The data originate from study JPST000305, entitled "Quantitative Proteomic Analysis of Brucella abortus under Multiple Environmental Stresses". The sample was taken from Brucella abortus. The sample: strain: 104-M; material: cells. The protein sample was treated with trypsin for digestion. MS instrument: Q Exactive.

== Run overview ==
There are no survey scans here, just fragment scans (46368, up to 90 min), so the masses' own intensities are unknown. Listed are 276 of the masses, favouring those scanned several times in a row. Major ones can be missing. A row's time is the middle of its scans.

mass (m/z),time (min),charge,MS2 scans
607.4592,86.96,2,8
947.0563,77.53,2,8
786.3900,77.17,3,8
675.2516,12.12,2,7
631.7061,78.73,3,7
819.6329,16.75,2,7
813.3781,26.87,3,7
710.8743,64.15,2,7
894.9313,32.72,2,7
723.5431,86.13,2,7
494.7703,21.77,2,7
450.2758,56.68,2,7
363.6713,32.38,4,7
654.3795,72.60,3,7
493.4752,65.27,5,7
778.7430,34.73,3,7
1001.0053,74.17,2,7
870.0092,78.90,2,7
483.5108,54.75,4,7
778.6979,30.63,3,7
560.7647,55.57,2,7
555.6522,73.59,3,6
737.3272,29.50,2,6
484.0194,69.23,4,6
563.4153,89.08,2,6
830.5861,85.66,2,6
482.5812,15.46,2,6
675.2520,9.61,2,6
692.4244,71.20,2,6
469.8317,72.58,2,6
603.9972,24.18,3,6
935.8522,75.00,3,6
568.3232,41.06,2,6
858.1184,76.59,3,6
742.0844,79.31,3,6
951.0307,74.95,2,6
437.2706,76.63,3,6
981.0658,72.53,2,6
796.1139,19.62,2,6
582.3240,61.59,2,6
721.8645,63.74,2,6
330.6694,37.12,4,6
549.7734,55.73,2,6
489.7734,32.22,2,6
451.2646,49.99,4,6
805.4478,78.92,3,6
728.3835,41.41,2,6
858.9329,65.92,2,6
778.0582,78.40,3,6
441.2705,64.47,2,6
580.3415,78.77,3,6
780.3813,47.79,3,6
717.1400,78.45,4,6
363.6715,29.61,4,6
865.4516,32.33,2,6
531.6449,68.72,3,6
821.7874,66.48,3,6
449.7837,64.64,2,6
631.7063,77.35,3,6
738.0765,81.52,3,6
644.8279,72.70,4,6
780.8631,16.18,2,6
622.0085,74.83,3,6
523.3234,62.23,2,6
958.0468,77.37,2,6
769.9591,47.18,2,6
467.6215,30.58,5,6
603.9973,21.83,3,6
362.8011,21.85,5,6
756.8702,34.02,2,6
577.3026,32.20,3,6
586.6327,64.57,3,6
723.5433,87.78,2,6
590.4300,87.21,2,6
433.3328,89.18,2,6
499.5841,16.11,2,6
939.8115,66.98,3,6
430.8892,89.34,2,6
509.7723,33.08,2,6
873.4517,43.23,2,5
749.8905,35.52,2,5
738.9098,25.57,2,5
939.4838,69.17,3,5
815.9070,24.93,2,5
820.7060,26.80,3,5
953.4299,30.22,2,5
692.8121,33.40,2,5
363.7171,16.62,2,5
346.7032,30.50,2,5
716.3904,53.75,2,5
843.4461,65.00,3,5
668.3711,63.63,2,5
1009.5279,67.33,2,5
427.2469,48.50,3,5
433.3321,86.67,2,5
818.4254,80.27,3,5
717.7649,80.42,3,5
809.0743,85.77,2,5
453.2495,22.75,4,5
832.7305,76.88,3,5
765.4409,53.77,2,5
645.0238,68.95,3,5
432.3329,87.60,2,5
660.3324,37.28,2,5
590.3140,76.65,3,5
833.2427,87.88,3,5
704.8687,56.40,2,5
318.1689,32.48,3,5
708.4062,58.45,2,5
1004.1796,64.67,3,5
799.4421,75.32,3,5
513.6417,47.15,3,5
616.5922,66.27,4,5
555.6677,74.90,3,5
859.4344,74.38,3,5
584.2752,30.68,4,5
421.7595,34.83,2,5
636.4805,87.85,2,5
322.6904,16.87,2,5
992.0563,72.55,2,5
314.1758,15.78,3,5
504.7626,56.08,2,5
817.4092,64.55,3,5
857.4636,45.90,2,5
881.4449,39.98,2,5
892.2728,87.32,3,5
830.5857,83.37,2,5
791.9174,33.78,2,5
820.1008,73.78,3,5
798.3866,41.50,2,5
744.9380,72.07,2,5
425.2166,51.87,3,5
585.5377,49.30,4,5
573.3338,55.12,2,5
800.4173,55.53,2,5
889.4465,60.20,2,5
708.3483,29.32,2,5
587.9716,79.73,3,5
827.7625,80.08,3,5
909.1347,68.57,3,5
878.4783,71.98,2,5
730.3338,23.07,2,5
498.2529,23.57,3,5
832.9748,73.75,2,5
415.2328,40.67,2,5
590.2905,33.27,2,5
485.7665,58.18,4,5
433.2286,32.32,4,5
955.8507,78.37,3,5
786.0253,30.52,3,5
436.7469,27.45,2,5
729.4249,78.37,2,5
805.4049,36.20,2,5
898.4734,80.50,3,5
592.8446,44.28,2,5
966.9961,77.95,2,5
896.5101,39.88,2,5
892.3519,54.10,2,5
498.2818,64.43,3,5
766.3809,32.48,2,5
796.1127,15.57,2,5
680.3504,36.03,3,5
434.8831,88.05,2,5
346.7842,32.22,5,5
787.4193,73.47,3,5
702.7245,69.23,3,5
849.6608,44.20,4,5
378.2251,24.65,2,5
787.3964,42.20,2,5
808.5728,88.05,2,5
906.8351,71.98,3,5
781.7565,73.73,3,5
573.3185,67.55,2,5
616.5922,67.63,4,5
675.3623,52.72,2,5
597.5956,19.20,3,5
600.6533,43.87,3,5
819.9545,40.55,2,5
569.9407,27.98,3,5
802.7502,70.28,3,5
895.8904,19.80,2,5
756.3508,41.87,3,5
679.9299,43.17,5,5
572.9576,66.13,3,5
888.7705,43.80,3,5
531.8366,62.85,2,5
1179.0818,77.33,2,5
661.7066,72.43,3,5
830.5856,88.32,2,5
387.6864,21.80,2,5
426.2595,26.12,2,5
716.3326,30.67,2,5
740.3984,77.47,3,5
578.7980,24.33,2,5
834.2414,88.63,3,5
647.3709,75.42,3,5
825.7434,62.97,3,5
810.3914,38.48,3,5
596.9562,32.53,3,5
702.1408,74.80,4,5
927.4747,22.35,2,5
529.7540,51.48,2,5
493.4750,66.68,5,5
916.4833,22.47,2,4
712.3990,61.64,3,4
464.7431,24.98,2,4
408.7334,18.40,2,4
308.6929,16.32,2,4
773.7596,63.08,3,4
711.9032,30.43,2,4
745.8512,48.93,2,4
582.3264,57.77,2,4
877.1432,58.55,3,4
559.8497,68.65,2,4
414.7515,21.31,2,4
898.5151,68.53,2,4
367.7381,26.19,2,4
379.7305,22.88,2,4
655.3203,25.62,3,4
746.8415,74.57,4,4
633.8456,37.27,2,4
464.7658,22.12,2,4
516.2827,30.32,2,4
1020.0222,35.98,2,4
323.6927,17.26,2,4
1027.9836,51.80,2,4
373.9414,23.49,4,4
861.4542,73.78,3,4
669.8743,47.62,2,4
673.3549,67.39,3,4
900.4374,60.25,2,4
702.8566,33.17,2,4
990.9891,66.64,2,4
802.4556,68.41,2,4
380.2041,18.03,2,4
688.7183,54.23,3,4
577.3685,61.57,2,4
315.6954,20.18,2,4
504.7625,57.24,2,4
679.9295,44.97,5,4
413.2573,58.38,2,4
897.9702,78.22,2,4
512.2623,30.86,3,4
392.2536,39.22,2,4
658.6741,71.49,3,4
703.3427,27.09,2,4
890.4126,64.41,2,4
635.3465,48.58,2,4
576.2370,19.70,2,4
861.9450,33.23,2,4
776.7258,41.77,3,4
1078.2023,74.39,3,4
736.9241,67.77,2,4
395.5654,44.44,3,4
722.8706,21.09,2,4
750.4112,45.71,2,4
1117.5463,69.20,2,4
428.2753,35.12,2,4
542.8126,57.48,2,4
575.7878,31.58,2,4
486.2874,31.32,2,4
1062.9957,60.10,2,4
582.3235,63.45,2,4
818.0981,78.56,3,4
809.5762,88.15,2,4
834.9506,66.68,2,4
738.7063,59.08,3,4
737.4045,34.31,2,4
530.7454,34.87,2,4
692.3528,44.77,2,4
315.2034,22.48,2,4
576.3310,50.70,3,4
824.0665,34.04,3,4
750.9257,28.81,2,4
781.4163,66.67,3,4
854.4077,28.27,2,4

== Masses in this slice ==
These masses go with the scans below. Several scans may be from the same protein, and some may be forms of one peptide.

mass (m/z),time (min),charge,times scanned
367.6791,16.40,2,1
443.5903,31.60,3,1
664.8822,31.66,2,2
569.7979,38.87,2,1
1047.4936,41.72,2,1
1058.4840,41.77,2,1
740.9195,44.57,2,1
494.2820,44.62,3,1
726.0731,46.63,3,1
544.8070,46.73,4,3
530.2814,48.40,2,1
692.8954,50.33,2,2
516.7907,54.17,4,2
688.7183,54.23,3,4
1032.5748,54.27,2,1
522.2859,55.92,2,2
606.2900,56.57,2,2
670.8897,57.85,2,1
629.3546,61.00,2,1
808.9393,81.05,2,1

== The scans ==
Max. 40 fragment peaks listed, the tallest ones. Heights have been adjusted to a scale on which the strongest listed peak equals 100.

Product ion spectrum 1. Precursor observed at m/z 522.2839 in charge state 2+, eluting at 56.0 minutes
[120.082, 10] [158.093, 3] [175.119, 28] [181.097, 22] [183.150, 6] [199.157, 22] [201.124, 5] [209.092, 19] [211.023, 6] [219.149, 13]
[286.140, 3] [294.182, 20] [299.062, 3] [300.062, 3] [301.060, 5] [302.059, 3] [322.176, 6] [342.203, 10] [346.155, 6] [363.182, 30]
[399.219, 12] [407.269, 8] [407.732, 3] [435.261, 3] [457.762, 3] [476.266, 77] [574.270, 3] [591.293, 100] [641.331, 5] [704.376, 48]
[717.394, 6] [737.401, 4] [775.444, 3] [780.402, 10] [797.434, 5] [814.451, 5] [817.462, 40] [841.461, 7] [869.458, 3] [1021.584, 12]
Assignment: EPLLDLGMR (confidence 99%)
From: Nicotinate-nucleotide--dimethylbenzimidazole phosphoribosyltransferase (cobT, Q57DN9)
Explained peaks: y1-NH3 158.093, y1 175.119, b2-H2O 209.092, DLG internal 286.140, b3-H2O 322.176, LLD internal 342.203, y3-NH3 346.155, y3 363.182, b4-H2O 435.261, y8 2+ 457.762, y4 476.266, y5-NH3 574.270, y5 591.293, y6 704.376, y7 817.462

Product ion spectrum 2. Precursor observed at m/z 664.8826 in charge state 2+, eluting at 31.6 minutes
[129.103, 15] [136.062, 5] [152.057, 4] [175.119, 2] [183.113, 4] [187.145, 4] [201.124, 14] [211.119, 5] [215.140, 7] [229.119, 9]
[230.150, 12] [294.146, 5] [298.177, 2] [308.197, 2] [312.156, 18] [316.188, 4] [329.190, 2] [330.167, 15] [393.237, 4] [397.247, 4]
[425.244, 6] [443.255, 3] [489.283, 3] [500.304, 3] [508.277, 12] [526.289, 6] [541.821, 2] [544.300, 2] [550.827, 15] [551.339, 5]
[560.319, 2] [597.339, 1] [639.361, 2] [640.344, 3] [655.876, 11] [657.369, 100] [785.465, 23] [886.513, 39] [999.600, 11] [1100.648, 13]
Assignment: EVTLTKPAGSLGR (confidence 99%)
From: Nicotinate-nucleotide--dimethylbenzimidazole phosphoribosyltransferase (cobT, Q57DN9)
Explained peaks: y1 175.119, TL-CO internal 187.145, a2 201.124, TL internal 215.140, b2 229.119, TK internal 230.150, TLT-H2O internal 298.177, b3-H2O 312.156, TLT internal 316.188, y7 2+ 329.190, b3 330.167, y8 2+ 393.237, b4-H2O 425.244, b4 443.255, y5 489.283, y10 2+ 500.304, b5-H2O 526.289, y11-H2O 2+ 541.821, b5 544.300, y11 2+ 550.827, y6 560.319, y7-H2O 639.361, y7-NH3 640.344, precursor-H2O 2+ 655.876, y7 657.369, y8 785.465, y9 886.513, y10 999.600, y11 1100.648

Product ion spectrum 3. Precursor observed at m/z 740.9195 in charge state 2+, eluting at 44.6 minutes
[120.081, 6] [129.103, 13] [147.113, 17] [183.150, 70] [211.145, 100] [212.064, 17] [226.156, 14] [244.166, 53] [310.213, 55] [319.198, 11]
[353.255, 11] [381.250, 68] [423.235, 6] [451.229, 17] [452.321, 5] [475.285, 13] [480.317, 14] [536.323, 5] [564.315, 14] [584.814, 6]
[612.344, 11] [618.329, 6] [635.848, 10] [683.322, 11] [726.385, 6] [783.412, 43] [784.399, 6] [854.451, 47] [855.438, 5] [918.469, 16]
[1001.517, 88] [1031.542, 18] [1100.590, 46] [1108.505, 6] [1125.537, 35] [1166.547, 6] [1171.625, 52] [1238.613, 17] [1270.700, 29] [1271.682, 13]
Assignment: PLVAVFAGNHGVTAK (confidence 99%)
From: Nicotinate-nucleotide--dimethylbenzimidazole phosphoribosyltransferase (cobT, Q57DN9)
Explained peaks: immonium F 120.081, y1-H2O 129.103, y1 147.113, a2 183.150, b2 211.145, b3 310.213, y3 319.198, a4 353.255, b4 381.250, a5 452.321, y5 475.285, b5 480.317, y6 612.344, y13 2+ 635.848, y7 726.385, y8 783.412, y9 854.451, y10 1001.517, y11 1100.590, y12 1171.625, y13 1270.700

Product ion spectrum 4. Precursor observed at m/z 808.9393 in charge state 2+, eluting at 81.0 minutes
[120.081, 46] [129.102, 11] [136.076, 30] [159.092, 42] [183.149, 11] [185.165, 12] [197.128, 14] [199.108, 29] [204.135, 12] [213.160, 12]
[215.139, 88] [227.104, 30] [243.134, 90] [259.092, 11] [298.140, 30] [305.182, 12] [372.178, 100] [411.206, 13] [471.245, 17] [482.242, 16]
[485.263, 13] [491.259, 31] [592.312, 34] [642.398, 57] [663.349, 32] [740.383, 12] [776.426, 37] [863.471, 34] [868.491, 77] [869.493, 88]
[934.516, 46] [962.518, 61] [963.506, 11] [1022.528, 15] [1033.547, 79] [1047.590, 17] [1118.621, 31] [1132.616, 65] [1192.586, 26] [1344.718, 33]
Assignment: LEEIVAWLATWTGK (confidence 99%)
From: Nicotinate-nucleotide--dimethylbenzimidazole phosphoribosyltransferase (cobT, Q57DN9)
Explained peaks: y1-H2O 129.102, immonium W 159.092, IV-CO internal 185.165, y2 204.135, IV internal 213.160, a2 215.139, b2 243.134, EE internal 259.092, y3 305.182, b3 372.178, EEIV internal 471.245, b4 485.263, y4 491.259, y5 592.312, y6 663.349, y7 776.426, y8 962.518, y9 1033.547, y10 1132.616

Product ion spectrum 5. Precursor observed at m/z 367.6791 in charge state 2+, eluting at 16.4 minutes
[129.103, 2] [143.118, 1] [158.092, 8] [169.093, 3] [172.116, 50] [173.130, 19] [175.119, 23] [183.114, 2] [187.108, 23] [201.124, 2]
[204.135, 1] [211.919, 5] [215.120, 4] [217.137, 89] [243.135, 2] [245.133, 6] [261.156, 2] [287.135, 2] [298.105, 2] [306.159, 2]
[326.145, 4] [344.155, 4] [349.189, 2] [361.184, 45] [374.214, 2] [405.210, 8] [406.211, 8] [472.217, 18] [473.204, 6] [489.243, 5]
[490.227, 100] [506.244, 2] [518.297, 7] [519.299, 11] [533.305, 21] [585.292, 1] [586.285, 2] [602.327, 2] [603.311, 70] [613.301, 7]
Assignment: no reliable match

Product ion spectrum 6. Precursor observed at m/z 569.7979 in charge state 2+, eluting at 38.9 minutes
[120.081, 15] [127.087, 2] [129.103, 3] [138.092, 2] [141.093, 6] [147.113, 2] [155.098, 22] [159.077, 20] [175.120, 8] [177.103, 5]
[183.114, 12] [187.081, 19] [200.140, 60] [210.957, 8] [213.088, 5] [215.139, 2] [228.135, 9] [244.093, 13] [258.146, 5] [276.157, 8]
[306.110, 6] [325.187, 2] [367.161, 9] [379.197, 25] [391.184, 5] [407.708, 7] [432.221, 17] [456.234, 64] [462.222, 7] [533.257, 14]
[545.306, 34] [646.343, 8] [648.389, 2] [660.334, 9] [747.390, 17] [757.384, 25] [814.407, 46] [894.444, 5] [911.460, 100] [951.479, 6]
Assignment: NLPGPDLGAER (confidence 99%)
From: Nicotinate-nucleotide--dimethylbenzimidazole phosphoribosyltransferase (cobT, Q57DN9)
Explained peaks: y1 175.120, a2 200.140, PD internal 213.088, b2 228.135, b3 325.187, PGPD internal 367.161, y7 2+ 379.197, y8 2+ 407.708, y4 432.221, y9 2+ 456.234, y5 545.306, y6 660.334, y7 757.384, y8 814.407, y9 911.460

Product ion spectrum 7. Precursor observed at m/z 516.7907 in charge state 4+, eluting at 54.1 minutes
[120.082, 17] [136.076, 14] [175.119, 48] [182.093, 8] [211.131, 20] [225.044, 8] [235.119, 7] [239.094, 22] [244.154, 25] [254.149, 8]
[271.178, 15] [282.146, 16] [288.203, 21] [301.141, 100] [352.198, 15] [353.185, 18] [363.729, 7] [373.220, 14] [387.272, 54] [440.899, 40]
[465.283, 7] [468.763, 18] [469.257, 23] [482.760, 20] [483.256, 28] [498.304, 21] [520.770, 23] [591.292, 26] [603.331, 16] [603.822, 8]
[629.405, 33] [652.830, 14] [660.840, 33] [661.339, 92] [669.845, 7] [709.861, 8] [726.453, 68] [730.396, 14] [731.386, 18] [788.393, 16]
Assignment: QAVALHQPHLQDPLEVLR (confidence 90%)
From: Nicotinate-nucleotide--dimethylbenzimidazole phosphoribosyltransferase (cobT, Q57DN9)
Explained peaks: y1 175.119, b2-H2O 182.093, PH internal 235.119, a3 271.178, b3-NH3 282.146, y2 288.203, b4-H2O 352.198, b4-NH3 353.185, y6 2+ 363.729, y3 387.272, b5-H2O 465.283, b9-H2O 2+ 482.760, b9-NH3 2+ 483.256, y4-H2O 498.304, PHLQD internal 591.292, b6-NH3 603.331, b11-NH3 2+ 603.822, y5 629.405, b12-H2O 2+ 660.840, b12-NH3 2+ 661.339, b12 2+ 669.845, b13-NH3 2+ 709.861, y6 726.453, b7-H2O 730.396, b7-NH3 731.386

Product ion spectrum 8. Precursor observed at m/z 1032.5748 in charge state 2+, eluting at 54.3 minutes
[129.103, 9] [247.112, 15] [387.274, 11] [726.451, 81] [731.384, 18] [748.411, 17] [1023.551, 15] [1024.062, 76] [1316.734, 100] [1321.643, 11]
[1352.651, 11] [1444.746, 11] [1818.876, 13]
Assignment: QAVALHQPHLQDPLEVLR (confidence 60%)
From: Nicotinate-nucleotide--dimethylbenzimidazole phosphoribosyltransferase (cobT, Q57DN9), if the peptide is right
Explained peaks: y3 387.274, y6 726.451, b7-NH3 731.384, b7 748.411, precursor-H2O 2+ 1023.551, precursor-NH3 2+ 1024.062, y11 1316.734, b12-NH3 1321.643

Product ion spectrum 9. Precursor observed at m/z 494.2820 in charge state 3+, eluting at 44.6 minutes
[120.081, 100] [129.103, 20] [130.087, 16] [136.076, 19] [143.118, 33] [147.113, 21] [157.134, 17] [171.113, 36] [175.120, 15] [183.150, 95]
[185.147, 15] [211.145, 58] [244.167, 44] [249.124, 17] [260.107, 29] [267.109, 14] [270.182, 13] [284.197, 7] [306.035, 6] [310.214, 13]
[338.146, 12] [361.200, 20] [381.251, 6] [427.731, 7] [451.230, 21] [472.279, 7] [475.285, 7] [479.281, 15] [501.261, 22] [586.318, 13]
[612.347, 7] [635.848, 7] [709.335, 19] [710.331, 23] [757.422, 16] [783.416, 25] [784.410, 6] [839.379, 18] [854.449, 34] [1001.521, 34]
Same neutral mass as scan 3, in a different charge state and at about the same time. Recurring here: that scan's b4, y1, y5, y6, y8, y9, y10 and y13 2+.
Assignment: PLVAVFAGNHGVTAK (confidence 99%)
From: Nicotinate-nucleotide--dimethylbenzimidazole phosphoribosyltransferase (cobT, Q57DN9)
Explained peaks: immonium F 120.081, y1-H2O 129.103, y1-NH3 130.087, VA-CO internal 143.118, y1 147.113, VA internal 171.113, a2 183.150, b2 211.145, VAV internal 270.182, LVA internal 284.197, b3 310.214, b4 381.251, y9 2+ 427.731, y5 475.285, y10 2+ 501.261, y12 2+ 586.318, y6 612.347, y13 2+ 635.848, y8 783.416, y9 854.449, y10 1001.521

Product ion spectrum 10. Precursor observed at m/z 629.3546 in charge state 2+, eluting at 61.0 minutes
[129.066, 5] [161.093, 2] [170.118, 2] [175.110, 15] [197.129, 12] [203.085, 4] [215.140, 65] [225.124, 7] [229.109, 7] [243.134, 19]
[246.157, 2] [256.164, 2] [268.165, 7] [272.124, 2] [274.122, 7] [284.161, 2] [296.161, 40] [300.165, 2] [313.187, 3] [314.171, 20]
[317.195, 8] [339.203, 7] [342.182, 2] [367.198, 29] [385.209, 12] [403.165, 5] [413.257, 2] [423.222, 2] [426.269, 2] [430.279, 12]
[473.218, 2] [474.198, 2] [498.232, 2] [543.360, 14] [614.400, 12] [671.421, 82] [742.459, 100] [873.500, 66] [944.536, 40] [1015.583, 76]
Assignment: EIAAMAGAILAAR (confidence 99%)
From: Nicotinate-nucleotide--dimethylbenzimidazole phosphoribosyltransferase (cobT, Q57DN9)
Explained peaks: AG internal 129.066, AM internal 203.085, a2 215.140, b2-H2O 225.124, b2 243.134, y2 246.157, IAA internal 256.164, AAM internal 274.122, b3-H2O 296.161, y3-NH3 300.165, AGAI internal 313.187, b3 314.171, y3 317.195, b4-H2O 367.198, b4 385.209, y4 430.279, y5 543.360, y6 614.400, y7 671.421, y8 742.459, y9 873.500, y10 944.536, y11 1015.583

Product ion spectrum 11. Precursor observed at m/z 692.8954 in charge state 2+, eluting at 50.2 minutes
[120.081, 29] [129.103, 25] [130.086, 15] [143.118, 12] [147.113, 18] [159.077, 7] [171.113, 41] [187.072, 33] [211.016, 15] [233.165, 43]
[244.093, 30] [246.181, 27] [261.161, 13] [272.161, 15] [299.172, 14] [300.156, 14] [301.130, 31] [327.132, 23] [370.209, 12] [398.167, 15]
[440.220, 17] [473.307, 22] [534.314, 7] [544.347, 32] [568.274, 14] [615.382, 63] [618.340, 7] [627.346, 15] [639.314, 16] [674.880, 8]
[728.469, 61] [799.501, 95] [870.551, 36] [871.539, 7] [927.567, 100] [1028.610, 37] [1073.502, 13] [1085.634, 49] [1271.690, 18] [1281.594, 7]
Assignment: LGEGTGAALAANIVK (confidence 99%)
From: Nicotinate-nucleotide--dimethylbenzimidazole phosphoribosyltransferase (cobT, Q57DN9)
Explained peaks: y1-H2O 129.103, y1-NH3 130.086, a2 143.118, y1 147.113, GT internal 159.077, b2 171.113, GE internal 187.072, GEG internal 244.093, y2 246.181, a3 272.161, ANI internal 299.172, b3 300.156, LAAN internal 370.209, b5-H2O 440.220, y4 473.307, y12-H2O 2+ 534.314, y5 544.347, b7-H2O 568.274, y6 615.382, y14-H2O 2+ 627.346, b8-H2O 639.314, y7 728.469, y8 799.501, y9 870.551, y10 927.567, y11 1028.610, y12 1085.634, y14 1271.690

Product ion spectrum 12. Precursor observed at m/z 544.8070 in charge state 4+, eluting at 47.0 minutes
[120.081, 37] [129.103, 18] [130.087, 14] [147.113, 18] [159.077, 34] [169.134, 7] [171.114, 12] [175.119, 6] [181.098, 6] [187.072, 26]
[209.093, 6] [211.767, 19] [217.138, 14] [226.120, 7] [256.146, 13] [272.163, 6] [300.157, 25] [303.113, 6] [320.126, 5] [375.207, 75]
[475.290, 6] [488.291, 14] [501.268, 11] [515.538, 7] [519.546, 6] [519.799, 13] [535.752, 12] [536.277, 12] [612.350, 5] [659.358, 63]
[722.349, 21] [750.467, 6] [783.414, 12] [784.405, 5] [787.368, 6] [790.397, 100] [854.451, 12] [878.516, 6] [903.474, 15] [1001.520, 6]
Against scan 3, this peptide measures about 695.37 Da heavier. Shared peaks include that scan's y1, y5, y6, y8, y9 and y10.
Assignment: TPQVNRPLVAVFAGNHGVTAK (confidence 90%)
From: Nicotinate-nucleotide--dimethylbenzimidazole phosphoribosyltransferase (cobT, Q57DN9)
Explained peaks: immonium F 120.081, y1-H2O 129.103, y1-NH3 130.087, y1 147.113, a2 171.114, b2-H2O 181.098, y5 475.290, y10 2+ 501.268, y20 4+ 519.546, y20 4+ isotope 519.799, y6 612.350, y8 783.414, y9 854.451, y10 1001.520
Likely interfering peptide: DAIMGNIPMK (2+, m/z 545.28): b2 187.072, b3 300.157, y3 375.207, y4 488.291, y6 659.358, y7 790.397

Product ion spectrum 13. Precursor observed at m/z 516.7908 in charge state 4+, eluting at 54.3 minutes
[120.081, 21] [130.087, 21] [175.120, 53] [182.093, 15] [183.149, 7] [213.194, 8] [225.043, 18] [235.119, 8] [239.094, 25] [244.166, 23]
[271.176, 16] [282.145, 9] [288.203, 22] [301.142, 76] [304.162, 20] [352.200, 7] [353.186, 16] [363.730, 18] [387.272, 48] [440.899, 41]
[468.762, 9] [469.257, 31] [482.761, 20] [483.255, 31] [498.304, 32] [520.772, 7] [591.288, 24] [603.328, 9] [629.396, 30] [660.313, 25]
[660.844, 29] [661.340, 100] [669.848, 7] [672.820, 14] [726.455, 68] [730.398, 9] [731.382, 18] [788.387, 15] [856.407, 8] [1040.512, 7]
The same precursor as scan 7 and at about the same time. Recurring here: that scan's b12 2+, y1, y2, y3, y5, y6 and y6 2+.
Assignment: QAVALHQPHLQDPLEVLR (confidence 90%)
From: Nicotinate-nucleotide--dimethylbenzimidazole phosphoribosyltransferase (cobT, Q57DN9)
Explained peaks: y1 175.120, b2-H2O 182.093, PH internal 235.119, a3 271.176, b3-NH3 282.145, y2 288.203, b4-H2O 352.200, b4-NH3 353.186, y6 2+ 363.730, y3 387.272, b9-H2O 2+ 482.761, b9-NH3 2+ 483.255, y4-H2O 498.304, PHLQD internal 591.288, b6-NH3 603.328, y5 629.396, b12-H2O 2+ 660.844, b12-NH3 2+ 661.340, b12 2+ 669.848, y6 726.455, b7-H2O 730.398, b7-NH3 731.382

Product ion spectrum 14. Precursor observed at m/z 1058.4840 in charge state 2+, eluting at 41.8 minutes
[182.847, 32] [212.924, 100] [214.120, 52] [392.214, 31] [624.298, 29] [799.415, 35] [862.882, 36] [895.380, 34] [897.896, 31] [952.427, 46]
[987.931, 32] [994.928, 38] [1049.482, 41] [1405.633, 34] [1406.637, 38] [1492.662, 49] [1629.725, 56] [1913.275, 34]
Assignment: AAALC(cam)HSGMATFEQAGVSASK plus a sodium ion in place of a proton (+21.982 Da), site not determined (confidence 40%)
From: Nicotinate-nucleotide--dimethylbenzimidazole phosphoribosyltransferase (cobT, Q57DN9), if the peptide is right
Explained peaks: b3 214.120, y4 392.214, b6 624.298, b17 2+ 862.882, y17 2+ 895.380, b18-NH3 2+ 897.896, b10-H2O 952.427, precursor-H2O 2+ 1049.482, y14 1405.633, y14 isotope 1406.637, y15 1492.662, y16 1629.725

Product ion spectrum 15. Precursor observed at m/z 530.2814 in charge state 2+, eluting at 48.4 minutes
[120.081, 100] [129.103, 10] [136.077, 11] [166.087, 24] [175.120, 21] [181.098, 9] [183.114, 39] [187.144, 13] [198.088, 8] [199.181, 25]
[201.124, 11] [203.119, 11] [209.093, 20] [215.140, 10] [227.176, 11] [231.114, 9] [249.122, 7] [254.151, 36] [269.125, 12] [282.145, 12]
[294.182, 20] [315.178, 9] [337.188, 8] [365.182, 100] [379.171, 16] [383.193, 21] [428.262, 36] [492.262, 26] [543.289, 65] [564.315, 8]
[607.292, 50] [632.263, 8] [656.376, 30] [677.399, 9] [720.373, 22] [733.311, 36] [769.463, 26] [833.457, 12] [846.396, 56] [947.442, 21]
Compared with scan 1, this peptide measures about 15.99 Da heavier. Shared peaks include scan 1's y1. Shifted by that mass: scan 1's y4 to 492.262, y5 to 607.292, y6 to 720.373, y7 to 833.457.
Assignment: EPLLDLGM(ox)R (confidence 99%)
From: Nicotinate-nucleotide--dimethylbenzimidazole phosphoribosyltransferase (cobT, Q57DN9)
Explained peaks: y1 175.120, b2-H2O 209.093, y3-CH4SO 315.178, y4-CH4SO 428.262, y4 492.262, y5-CH4SO 543.289, y5 607.292, y6-CH4SO 656.376, y6 720.373, y7-CH4SO 769.463, y7 833.457

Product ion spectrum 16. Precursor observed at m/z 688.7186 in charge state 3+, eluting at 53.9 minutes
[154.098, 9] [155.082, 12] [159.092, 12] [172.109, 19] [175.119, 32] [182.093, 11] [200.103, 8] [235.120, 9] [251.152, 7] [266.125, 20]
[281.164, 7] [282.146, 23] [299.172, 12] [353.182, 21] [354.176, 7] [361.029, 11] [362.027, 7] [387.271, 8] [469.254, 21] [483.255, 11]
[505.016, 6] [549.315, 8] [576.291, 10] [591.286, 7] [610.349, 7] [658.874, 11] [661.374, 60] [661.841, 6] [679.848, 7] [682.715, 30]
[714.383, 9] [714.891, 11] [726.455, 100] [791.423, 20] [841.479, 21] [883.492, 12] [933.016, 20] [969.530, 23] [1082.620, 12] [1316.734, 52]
The same neutral mass as scan 13, at another charge and at about the same time. The peaks in common include scan 13's y1, y3 and y6.
Assignment: QAVALHQPHLQDPLEVLR (confidence 99%)
From: Nicotinate-nucleotide--dimethylbenzimidazole phosphoribosyltransferase (cobT, Q57DN9)
Explained peaks: a2 172.109, y1 175.119, b2-H2O 182.093, b2 200.103, PH internal 235.120, LH internal 251.152, HQ internal 266.125, b3-H2O 281.164, b3-NH3 282.146, b3 299.172, b4-NH3 353.182, y3 387.271, b9-NH3 2+ 483.255, PHLQD internal 591.286, y10 2+ 610.349, y11 2+ 658.874, precursor-H2O 3+ 682.715, y12-NH3 2+ 714.383, y6 726.455, y13 2+ 791.423, y7 841.479, y15 2+ 883.492, y16 2+ 933.016, y8 969.530, y9 1082.620, y11 1316.734

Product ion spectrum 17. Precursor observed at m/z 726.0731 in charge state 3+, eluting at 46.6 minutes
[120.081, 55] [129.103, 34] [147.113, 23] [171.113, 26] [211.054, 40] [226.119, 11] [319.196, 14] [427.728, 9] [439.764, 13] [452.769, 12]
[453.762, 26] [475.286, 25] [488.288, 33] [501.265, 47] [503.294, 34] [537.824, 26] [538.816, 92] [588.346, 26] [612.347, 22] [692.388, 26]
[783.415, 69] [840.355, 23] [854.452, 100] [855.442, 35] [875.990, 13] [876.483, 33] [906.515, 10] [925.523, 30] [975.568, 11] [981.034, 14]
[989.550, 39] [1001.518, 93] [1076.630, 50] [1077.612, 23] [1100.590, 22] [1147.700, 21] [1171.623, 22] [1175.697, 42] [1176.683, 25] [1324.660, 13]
The same neutral mass as scan 12, at another charge and at about the same time. Shared peaks include that scan's y1, y5, y6, y8, y9, y10 and y10 2+.
Assignment: TPQVNRPLVAVFAGNHGVTAK (confidence 99%)
From: Nicotinate-nucleotide--dimethylbenzimidazole phosphoribosyltransferase (cobT, Q57DN9)
Explained peaks: immonium F 120.081, y1-H2O 129.103, y1 147.113, a2 171.113, PQ internal 226.119, y3 319.196, y9 2+ 427.728, b8 2+ 453.762, y5 475.286, y10 2+ 501.265, b9 2+ 503.294, b10 2+ 538.816, b11 2+ 588.346, y6 612.347, y14 2+ 692.388, y8 783.415, y9 854.452, y17 2+ 875.990, b8 906.515, y18 2+ 925.523, y19-NH3 2+ 981.034, y19 2+ 989.550, y10 1001.518, b10 1076.630, y11 1100.590, a11 1147.700, y12 1171.623, b11 1175.697

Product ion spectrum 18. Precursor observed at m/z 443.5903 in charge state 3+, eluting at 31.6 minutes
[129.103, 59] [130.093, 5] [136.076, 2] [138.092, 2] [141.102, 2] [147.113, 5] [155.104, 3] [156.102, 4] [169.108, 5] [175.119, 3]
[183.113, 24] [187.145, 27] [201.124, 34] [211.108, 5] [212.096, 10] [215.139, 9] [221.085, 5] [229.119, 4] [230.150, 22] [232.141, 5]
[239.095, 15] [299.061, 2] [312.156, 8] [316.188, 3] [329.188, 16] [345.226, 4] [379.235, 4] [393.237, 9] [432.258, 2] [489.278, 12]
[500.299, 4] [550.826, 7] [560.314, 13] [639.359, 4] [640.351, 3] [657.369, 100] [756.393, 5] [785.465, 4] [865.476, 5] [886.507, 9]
The same neutral mass as scan 2, in a different charge state and at about the same time. Recurring here: that scan's y6, y7, y7 2+, y8, y8 2+, y9, y10 2+ and y11 2+.
Assignment: EVTLTKPAGSLGR (confidence 99%)
From: Nicotinate-nucleotide--dimethylbenzimidazole phosphoribosyltransferase (cobT, Q57DN9)
Explained peaks: y1 175.119, TL-CO internal 187.145, a2 201.124, b2-H2O 211.108, TL internal 215.139, b2 229.119, TK internal 230.150, y2 232.141, b3-H2O 312.156, TLT internal 316.188, y7 2+ 329.188, y3 345.226, y8 2+ 393.237, y4 432.258, y5 489.278, y10 2+ 500.299, y11 2+ 550.826, y6 560.314, y7-H2O 639.359, y7 657.369, y8 785.465, y9 886.507

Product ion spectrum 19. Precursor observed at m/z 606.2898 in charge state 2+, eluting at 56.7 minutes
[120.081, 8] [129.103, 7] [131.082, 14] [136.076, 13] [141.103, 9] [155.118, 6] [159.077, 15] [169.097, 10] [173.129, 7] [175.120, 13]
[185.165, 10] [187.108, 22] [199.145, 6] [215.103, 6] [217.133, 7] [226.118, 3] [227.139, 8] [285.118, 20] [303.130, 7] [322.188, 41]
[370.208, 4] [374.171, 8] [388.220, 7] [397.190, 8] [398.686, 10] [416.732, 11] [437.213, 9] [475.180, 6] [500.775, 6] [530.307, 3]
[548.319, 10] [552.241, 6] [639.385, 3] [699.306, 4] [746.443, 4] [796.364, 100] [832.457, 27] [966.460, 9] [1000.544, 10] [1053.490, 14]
Assignment: SASGLPFDDFR (confidence 99%)
From: Nicotinate-nucleotide--dimethylbenzimidazole phosphoribosyltransferase (cobT, Q57DN9)
Explained peaks: immonium F 120.081, a2 131.082, b2 159.077, y1 175.120, b4-H2O 285.118, b4 303.130, y2 322.188, y6 2+ 398.686, y3 437.213, PFDD internal 475.180, y4 552.241, y5 699.306, y6 796.364, y8 966.460, y9 1053.490

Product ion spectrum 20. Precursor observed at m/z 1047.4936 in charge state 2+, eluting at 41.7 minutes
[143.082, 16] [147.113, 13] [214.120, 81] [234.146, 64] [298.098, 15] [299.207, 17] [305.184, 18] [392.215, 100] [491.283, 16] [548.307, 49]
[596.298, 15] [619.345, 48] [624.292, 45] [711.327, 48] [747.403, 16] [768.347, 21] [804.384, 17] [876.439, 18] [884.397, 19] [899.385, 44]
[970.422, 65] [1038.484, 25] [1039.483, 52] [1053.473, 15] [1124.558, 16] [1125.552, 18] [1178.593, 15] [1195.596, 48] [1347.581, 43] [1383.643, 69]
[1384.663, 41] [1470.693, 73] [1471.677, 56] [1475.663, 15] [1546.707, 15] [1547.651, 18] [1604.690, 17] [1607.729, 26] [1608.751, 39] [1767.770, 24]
Assignment: AAALC(cam)HSGMATFEQAGVSASK (confidence 99%)
From: Nicotinate-nucleotide--dimethylbenzimidazole phosphoribosyltransferase (cobT, Q57DN9)
Explained peaks: b2 143.082, y1 147.113, b3 214.120, y2 234.146, C(cam)H internal 298.098, y3 305.184, y4 392.215, y5 491.283, y6 548.307, a6 596.298, y7 619.345, b6 624.292, b7 711.327, y8 747.403, b8 768.347, y16 2+ 804.384, y9 876.439, y17 2+ 884.397, b9 899.385, b10 970.422, precursor-H2O 2+ 1038.484, b11-H2O 1053.473, y11 1124.558, y11 isotope 1125.552, y12 1195.596, b13 1347.581, y14 1383.643, y15 1470.693, b14 1475.663, b15 1546.707, y16 1607.729, y17 1767.770

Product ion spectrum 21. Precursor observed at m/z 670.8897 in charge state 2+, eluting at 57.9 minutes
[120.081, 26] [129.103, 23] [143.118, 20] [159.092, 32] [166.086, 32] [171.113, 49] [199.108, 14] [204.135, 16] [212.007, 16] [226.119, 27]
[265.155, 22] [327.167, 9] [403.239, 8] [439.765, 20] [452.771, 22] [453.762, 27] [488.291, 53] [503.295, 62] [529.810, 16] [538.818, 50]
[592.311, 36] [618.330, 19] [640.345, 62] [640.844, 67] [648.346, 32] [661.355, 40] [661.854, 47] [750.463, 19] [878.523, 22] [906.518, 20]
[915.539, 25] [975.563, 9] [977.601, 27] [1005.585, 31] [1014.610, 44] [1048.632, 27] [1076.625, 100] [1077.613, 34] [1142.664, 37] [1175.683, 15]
Relative to scan 17, the neutral mass is about 835.43 Da lighter. Recurring here: scan 17's b8, b8 2+, b9 2+, b10, b10 2+ and b11. Moved by the same mass: that scan's y10 to 166.086 (y1 here), y11 to 265.155 (y2 here).
Assignment: TPQVNRPLVAVF (confidence 99%)
From: Nicotinate-nucleotide--dimethylbenzimidazole phosphoribosyltransferase (cobT, Q57DN9)
Explained peaks: immonium F 120.081, y1 166.086, a2 171.113, b2 199.108, PQ internal 226.119, y2 265.155, b3 327.167, b8 2+ 453.762, b9 2+ 503.295, b10-H2O 2+ 529.810, b10 2+ 538.818, a8 878.523, b8 906.518, y8 915.539, b9 1005.585, y9 1014.610, a10 1048.632, b10 1076.625, y10 1142.664, b11 1175.683

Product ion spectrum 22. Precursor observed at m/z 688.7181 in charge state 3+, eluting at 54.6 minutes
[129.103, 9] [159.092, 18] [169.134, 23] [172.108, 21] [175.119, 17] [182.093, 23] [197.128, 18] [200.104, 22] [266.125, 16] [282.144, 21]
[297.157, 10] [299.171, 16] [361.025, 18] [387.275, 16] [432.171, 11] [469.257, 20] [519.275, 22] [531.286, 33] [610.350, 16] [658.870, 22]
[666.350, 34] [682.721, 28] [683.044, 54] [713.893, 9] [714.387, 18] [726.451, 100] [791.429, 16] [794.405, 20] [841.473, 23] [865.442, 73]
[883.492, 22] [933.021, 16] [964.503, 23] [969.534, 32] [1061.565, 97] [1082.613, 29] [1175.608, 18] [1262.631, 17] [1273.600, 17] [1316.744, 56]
The same neutral mass as scan 7, in a different charge state. Shared peaks include scan 7's y1, y3 and y6.
Assignment: QAVALHQPHLQDPLEVLR (confidence 99%)
From: Nicotinate-nucleotide--dimethylbenzimidazole phosphoribosyltransferase (cobT, Q57DN9)
Explained peaks: a2 172.108, y1 175.119, b2-H2O 182.093, b2 200.104, HQ internal 266.125, b3-NH3 282.144, b3 299.171, y3 387.275, y10 2+ 610.350, y11 2+ 658.870, precursor-H2O 3+ 682.721, precursor-NH3 3+ 683.044, y12-H2O 2+ 713.893, y12-NH3 2+ 714.387, y6 726.451, y13 2+ 791.429, y7 841.473, y15 2+ 883.492, y16 2+ 933.021, b9-H2O 964.503, y8 969.534, y9 1082.613, y11 1316.744
Likely interfering peptide: ISNPVAQFSGLDK (2+, m/z 688.37): y5 519.275, y6 666.350, y7 794.405, y8 865.442, y10 1061.565, y11 1175.608, y12 1262.631

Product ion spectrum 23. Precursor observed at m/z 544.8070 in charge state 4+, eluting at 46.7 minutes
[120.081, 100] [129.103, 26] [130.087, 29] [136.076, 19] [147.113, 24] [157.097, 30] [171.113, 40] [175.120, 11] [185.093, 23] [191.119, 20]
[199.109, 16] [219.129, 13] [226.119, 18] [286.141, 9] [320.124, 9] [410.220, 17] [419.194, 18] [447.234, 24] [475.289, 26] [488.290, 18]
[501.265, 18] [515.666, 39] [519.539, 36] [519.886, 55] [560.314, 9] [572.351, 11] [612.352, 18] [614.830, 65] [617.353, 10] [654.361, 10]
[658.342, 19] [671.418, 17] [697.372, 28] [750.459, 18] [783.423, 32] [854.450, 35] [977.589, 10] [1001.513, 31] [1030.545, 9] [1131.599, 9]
Same precursor as scan 12 and at about the same time. Shared peaks include scan 12's y1, y5, y6, y8, y9, y10 and y10 2+.
Assignment: TPQVNRPLVAVFAGNHGVTAK (confidence 90%)
From: Nicotinate-nucleotide--dimethylbenzimidazole phosphoribosyltransferase (cobT, Q57DN9)
Explained peaks: immonium F 120.081, y1-H2O 129.103, y1-NH3 130.087, y1 147.113, a2 171.113, b2 199.109, y5 475.289, y10 2+ 501.265, y6 612.352, y18 3+ 617.353, y8 783.423, y9 854.450, y10 1001.513

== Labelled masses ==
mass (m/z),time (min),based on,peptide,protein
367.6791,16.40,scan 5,unknown,-
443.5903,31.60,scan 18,EVTLTKPAGSLGR,cobT
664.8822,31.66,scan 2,EVTLTKPAGSLGR,cobT
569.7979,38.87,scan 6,NLPGPDLGAER,cobT
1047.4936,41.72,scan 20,AAALC(cam)HSGMATFEQAGVSASK,cobT
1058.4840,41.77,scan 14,AAALC(cam)HSGMATFEQAGVSASK with a sodium ion in place of a proton (+21.982 Da) (unlocalised) (only a guess),"cobT, if the peptide is right"
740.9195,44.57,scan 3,PLVAVFAGNHGVTAK,cobT
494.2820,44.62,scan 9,PLVAVFAGNHGVTAK,cobT
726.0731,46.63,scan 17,TPQVNRPLVAVFAGNHGVTAK,cobT
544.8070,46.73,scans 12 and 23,TPQVNRPLVAVFAGNHGVTAK,cobT
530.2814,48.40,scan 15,EPLLDLGM(ox)R,cobT
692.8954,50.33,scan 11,LGEGTGAALAANIVK,cobT
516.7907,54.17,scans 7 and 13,QAVALHQPHLQDPLEVLR,cobT
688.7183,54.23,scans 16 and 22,QAVALHQPHLQDPLEVLR,cobT
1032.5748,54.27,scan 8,QAVALHQPHLQDPLEVLR (uncertain),"cobT, if the peptide is right"
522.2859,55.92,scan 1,EPLLDLGMR,cobT
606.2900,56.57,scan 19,SASGLPFDDFR,cobT
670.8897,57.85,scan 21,TPQVNRPLVAVF,cobT
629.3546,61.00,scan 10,EIAAMAGAILAAR,cobT
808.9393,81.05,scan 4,LEEIVAWLATWTGK,cobT

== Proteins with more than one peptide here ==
- Scans 1, 2, 3, 4, 6, 7, 9, 10, 11, 12, 13, 15, 16, 17, 18, 19, 20, 21, 22 and 23: 12 peptides of Nicotinate-nucleotide--dimethylbenzimidazole phosphoribosyltransferase (cobT, Q57DN9). These scans cover residues 2-12, 17-27, 33-59, 61-81, 208-225, 231-243 and 295-339 of its 339 residues. Scans 8 and 14 may belong here too.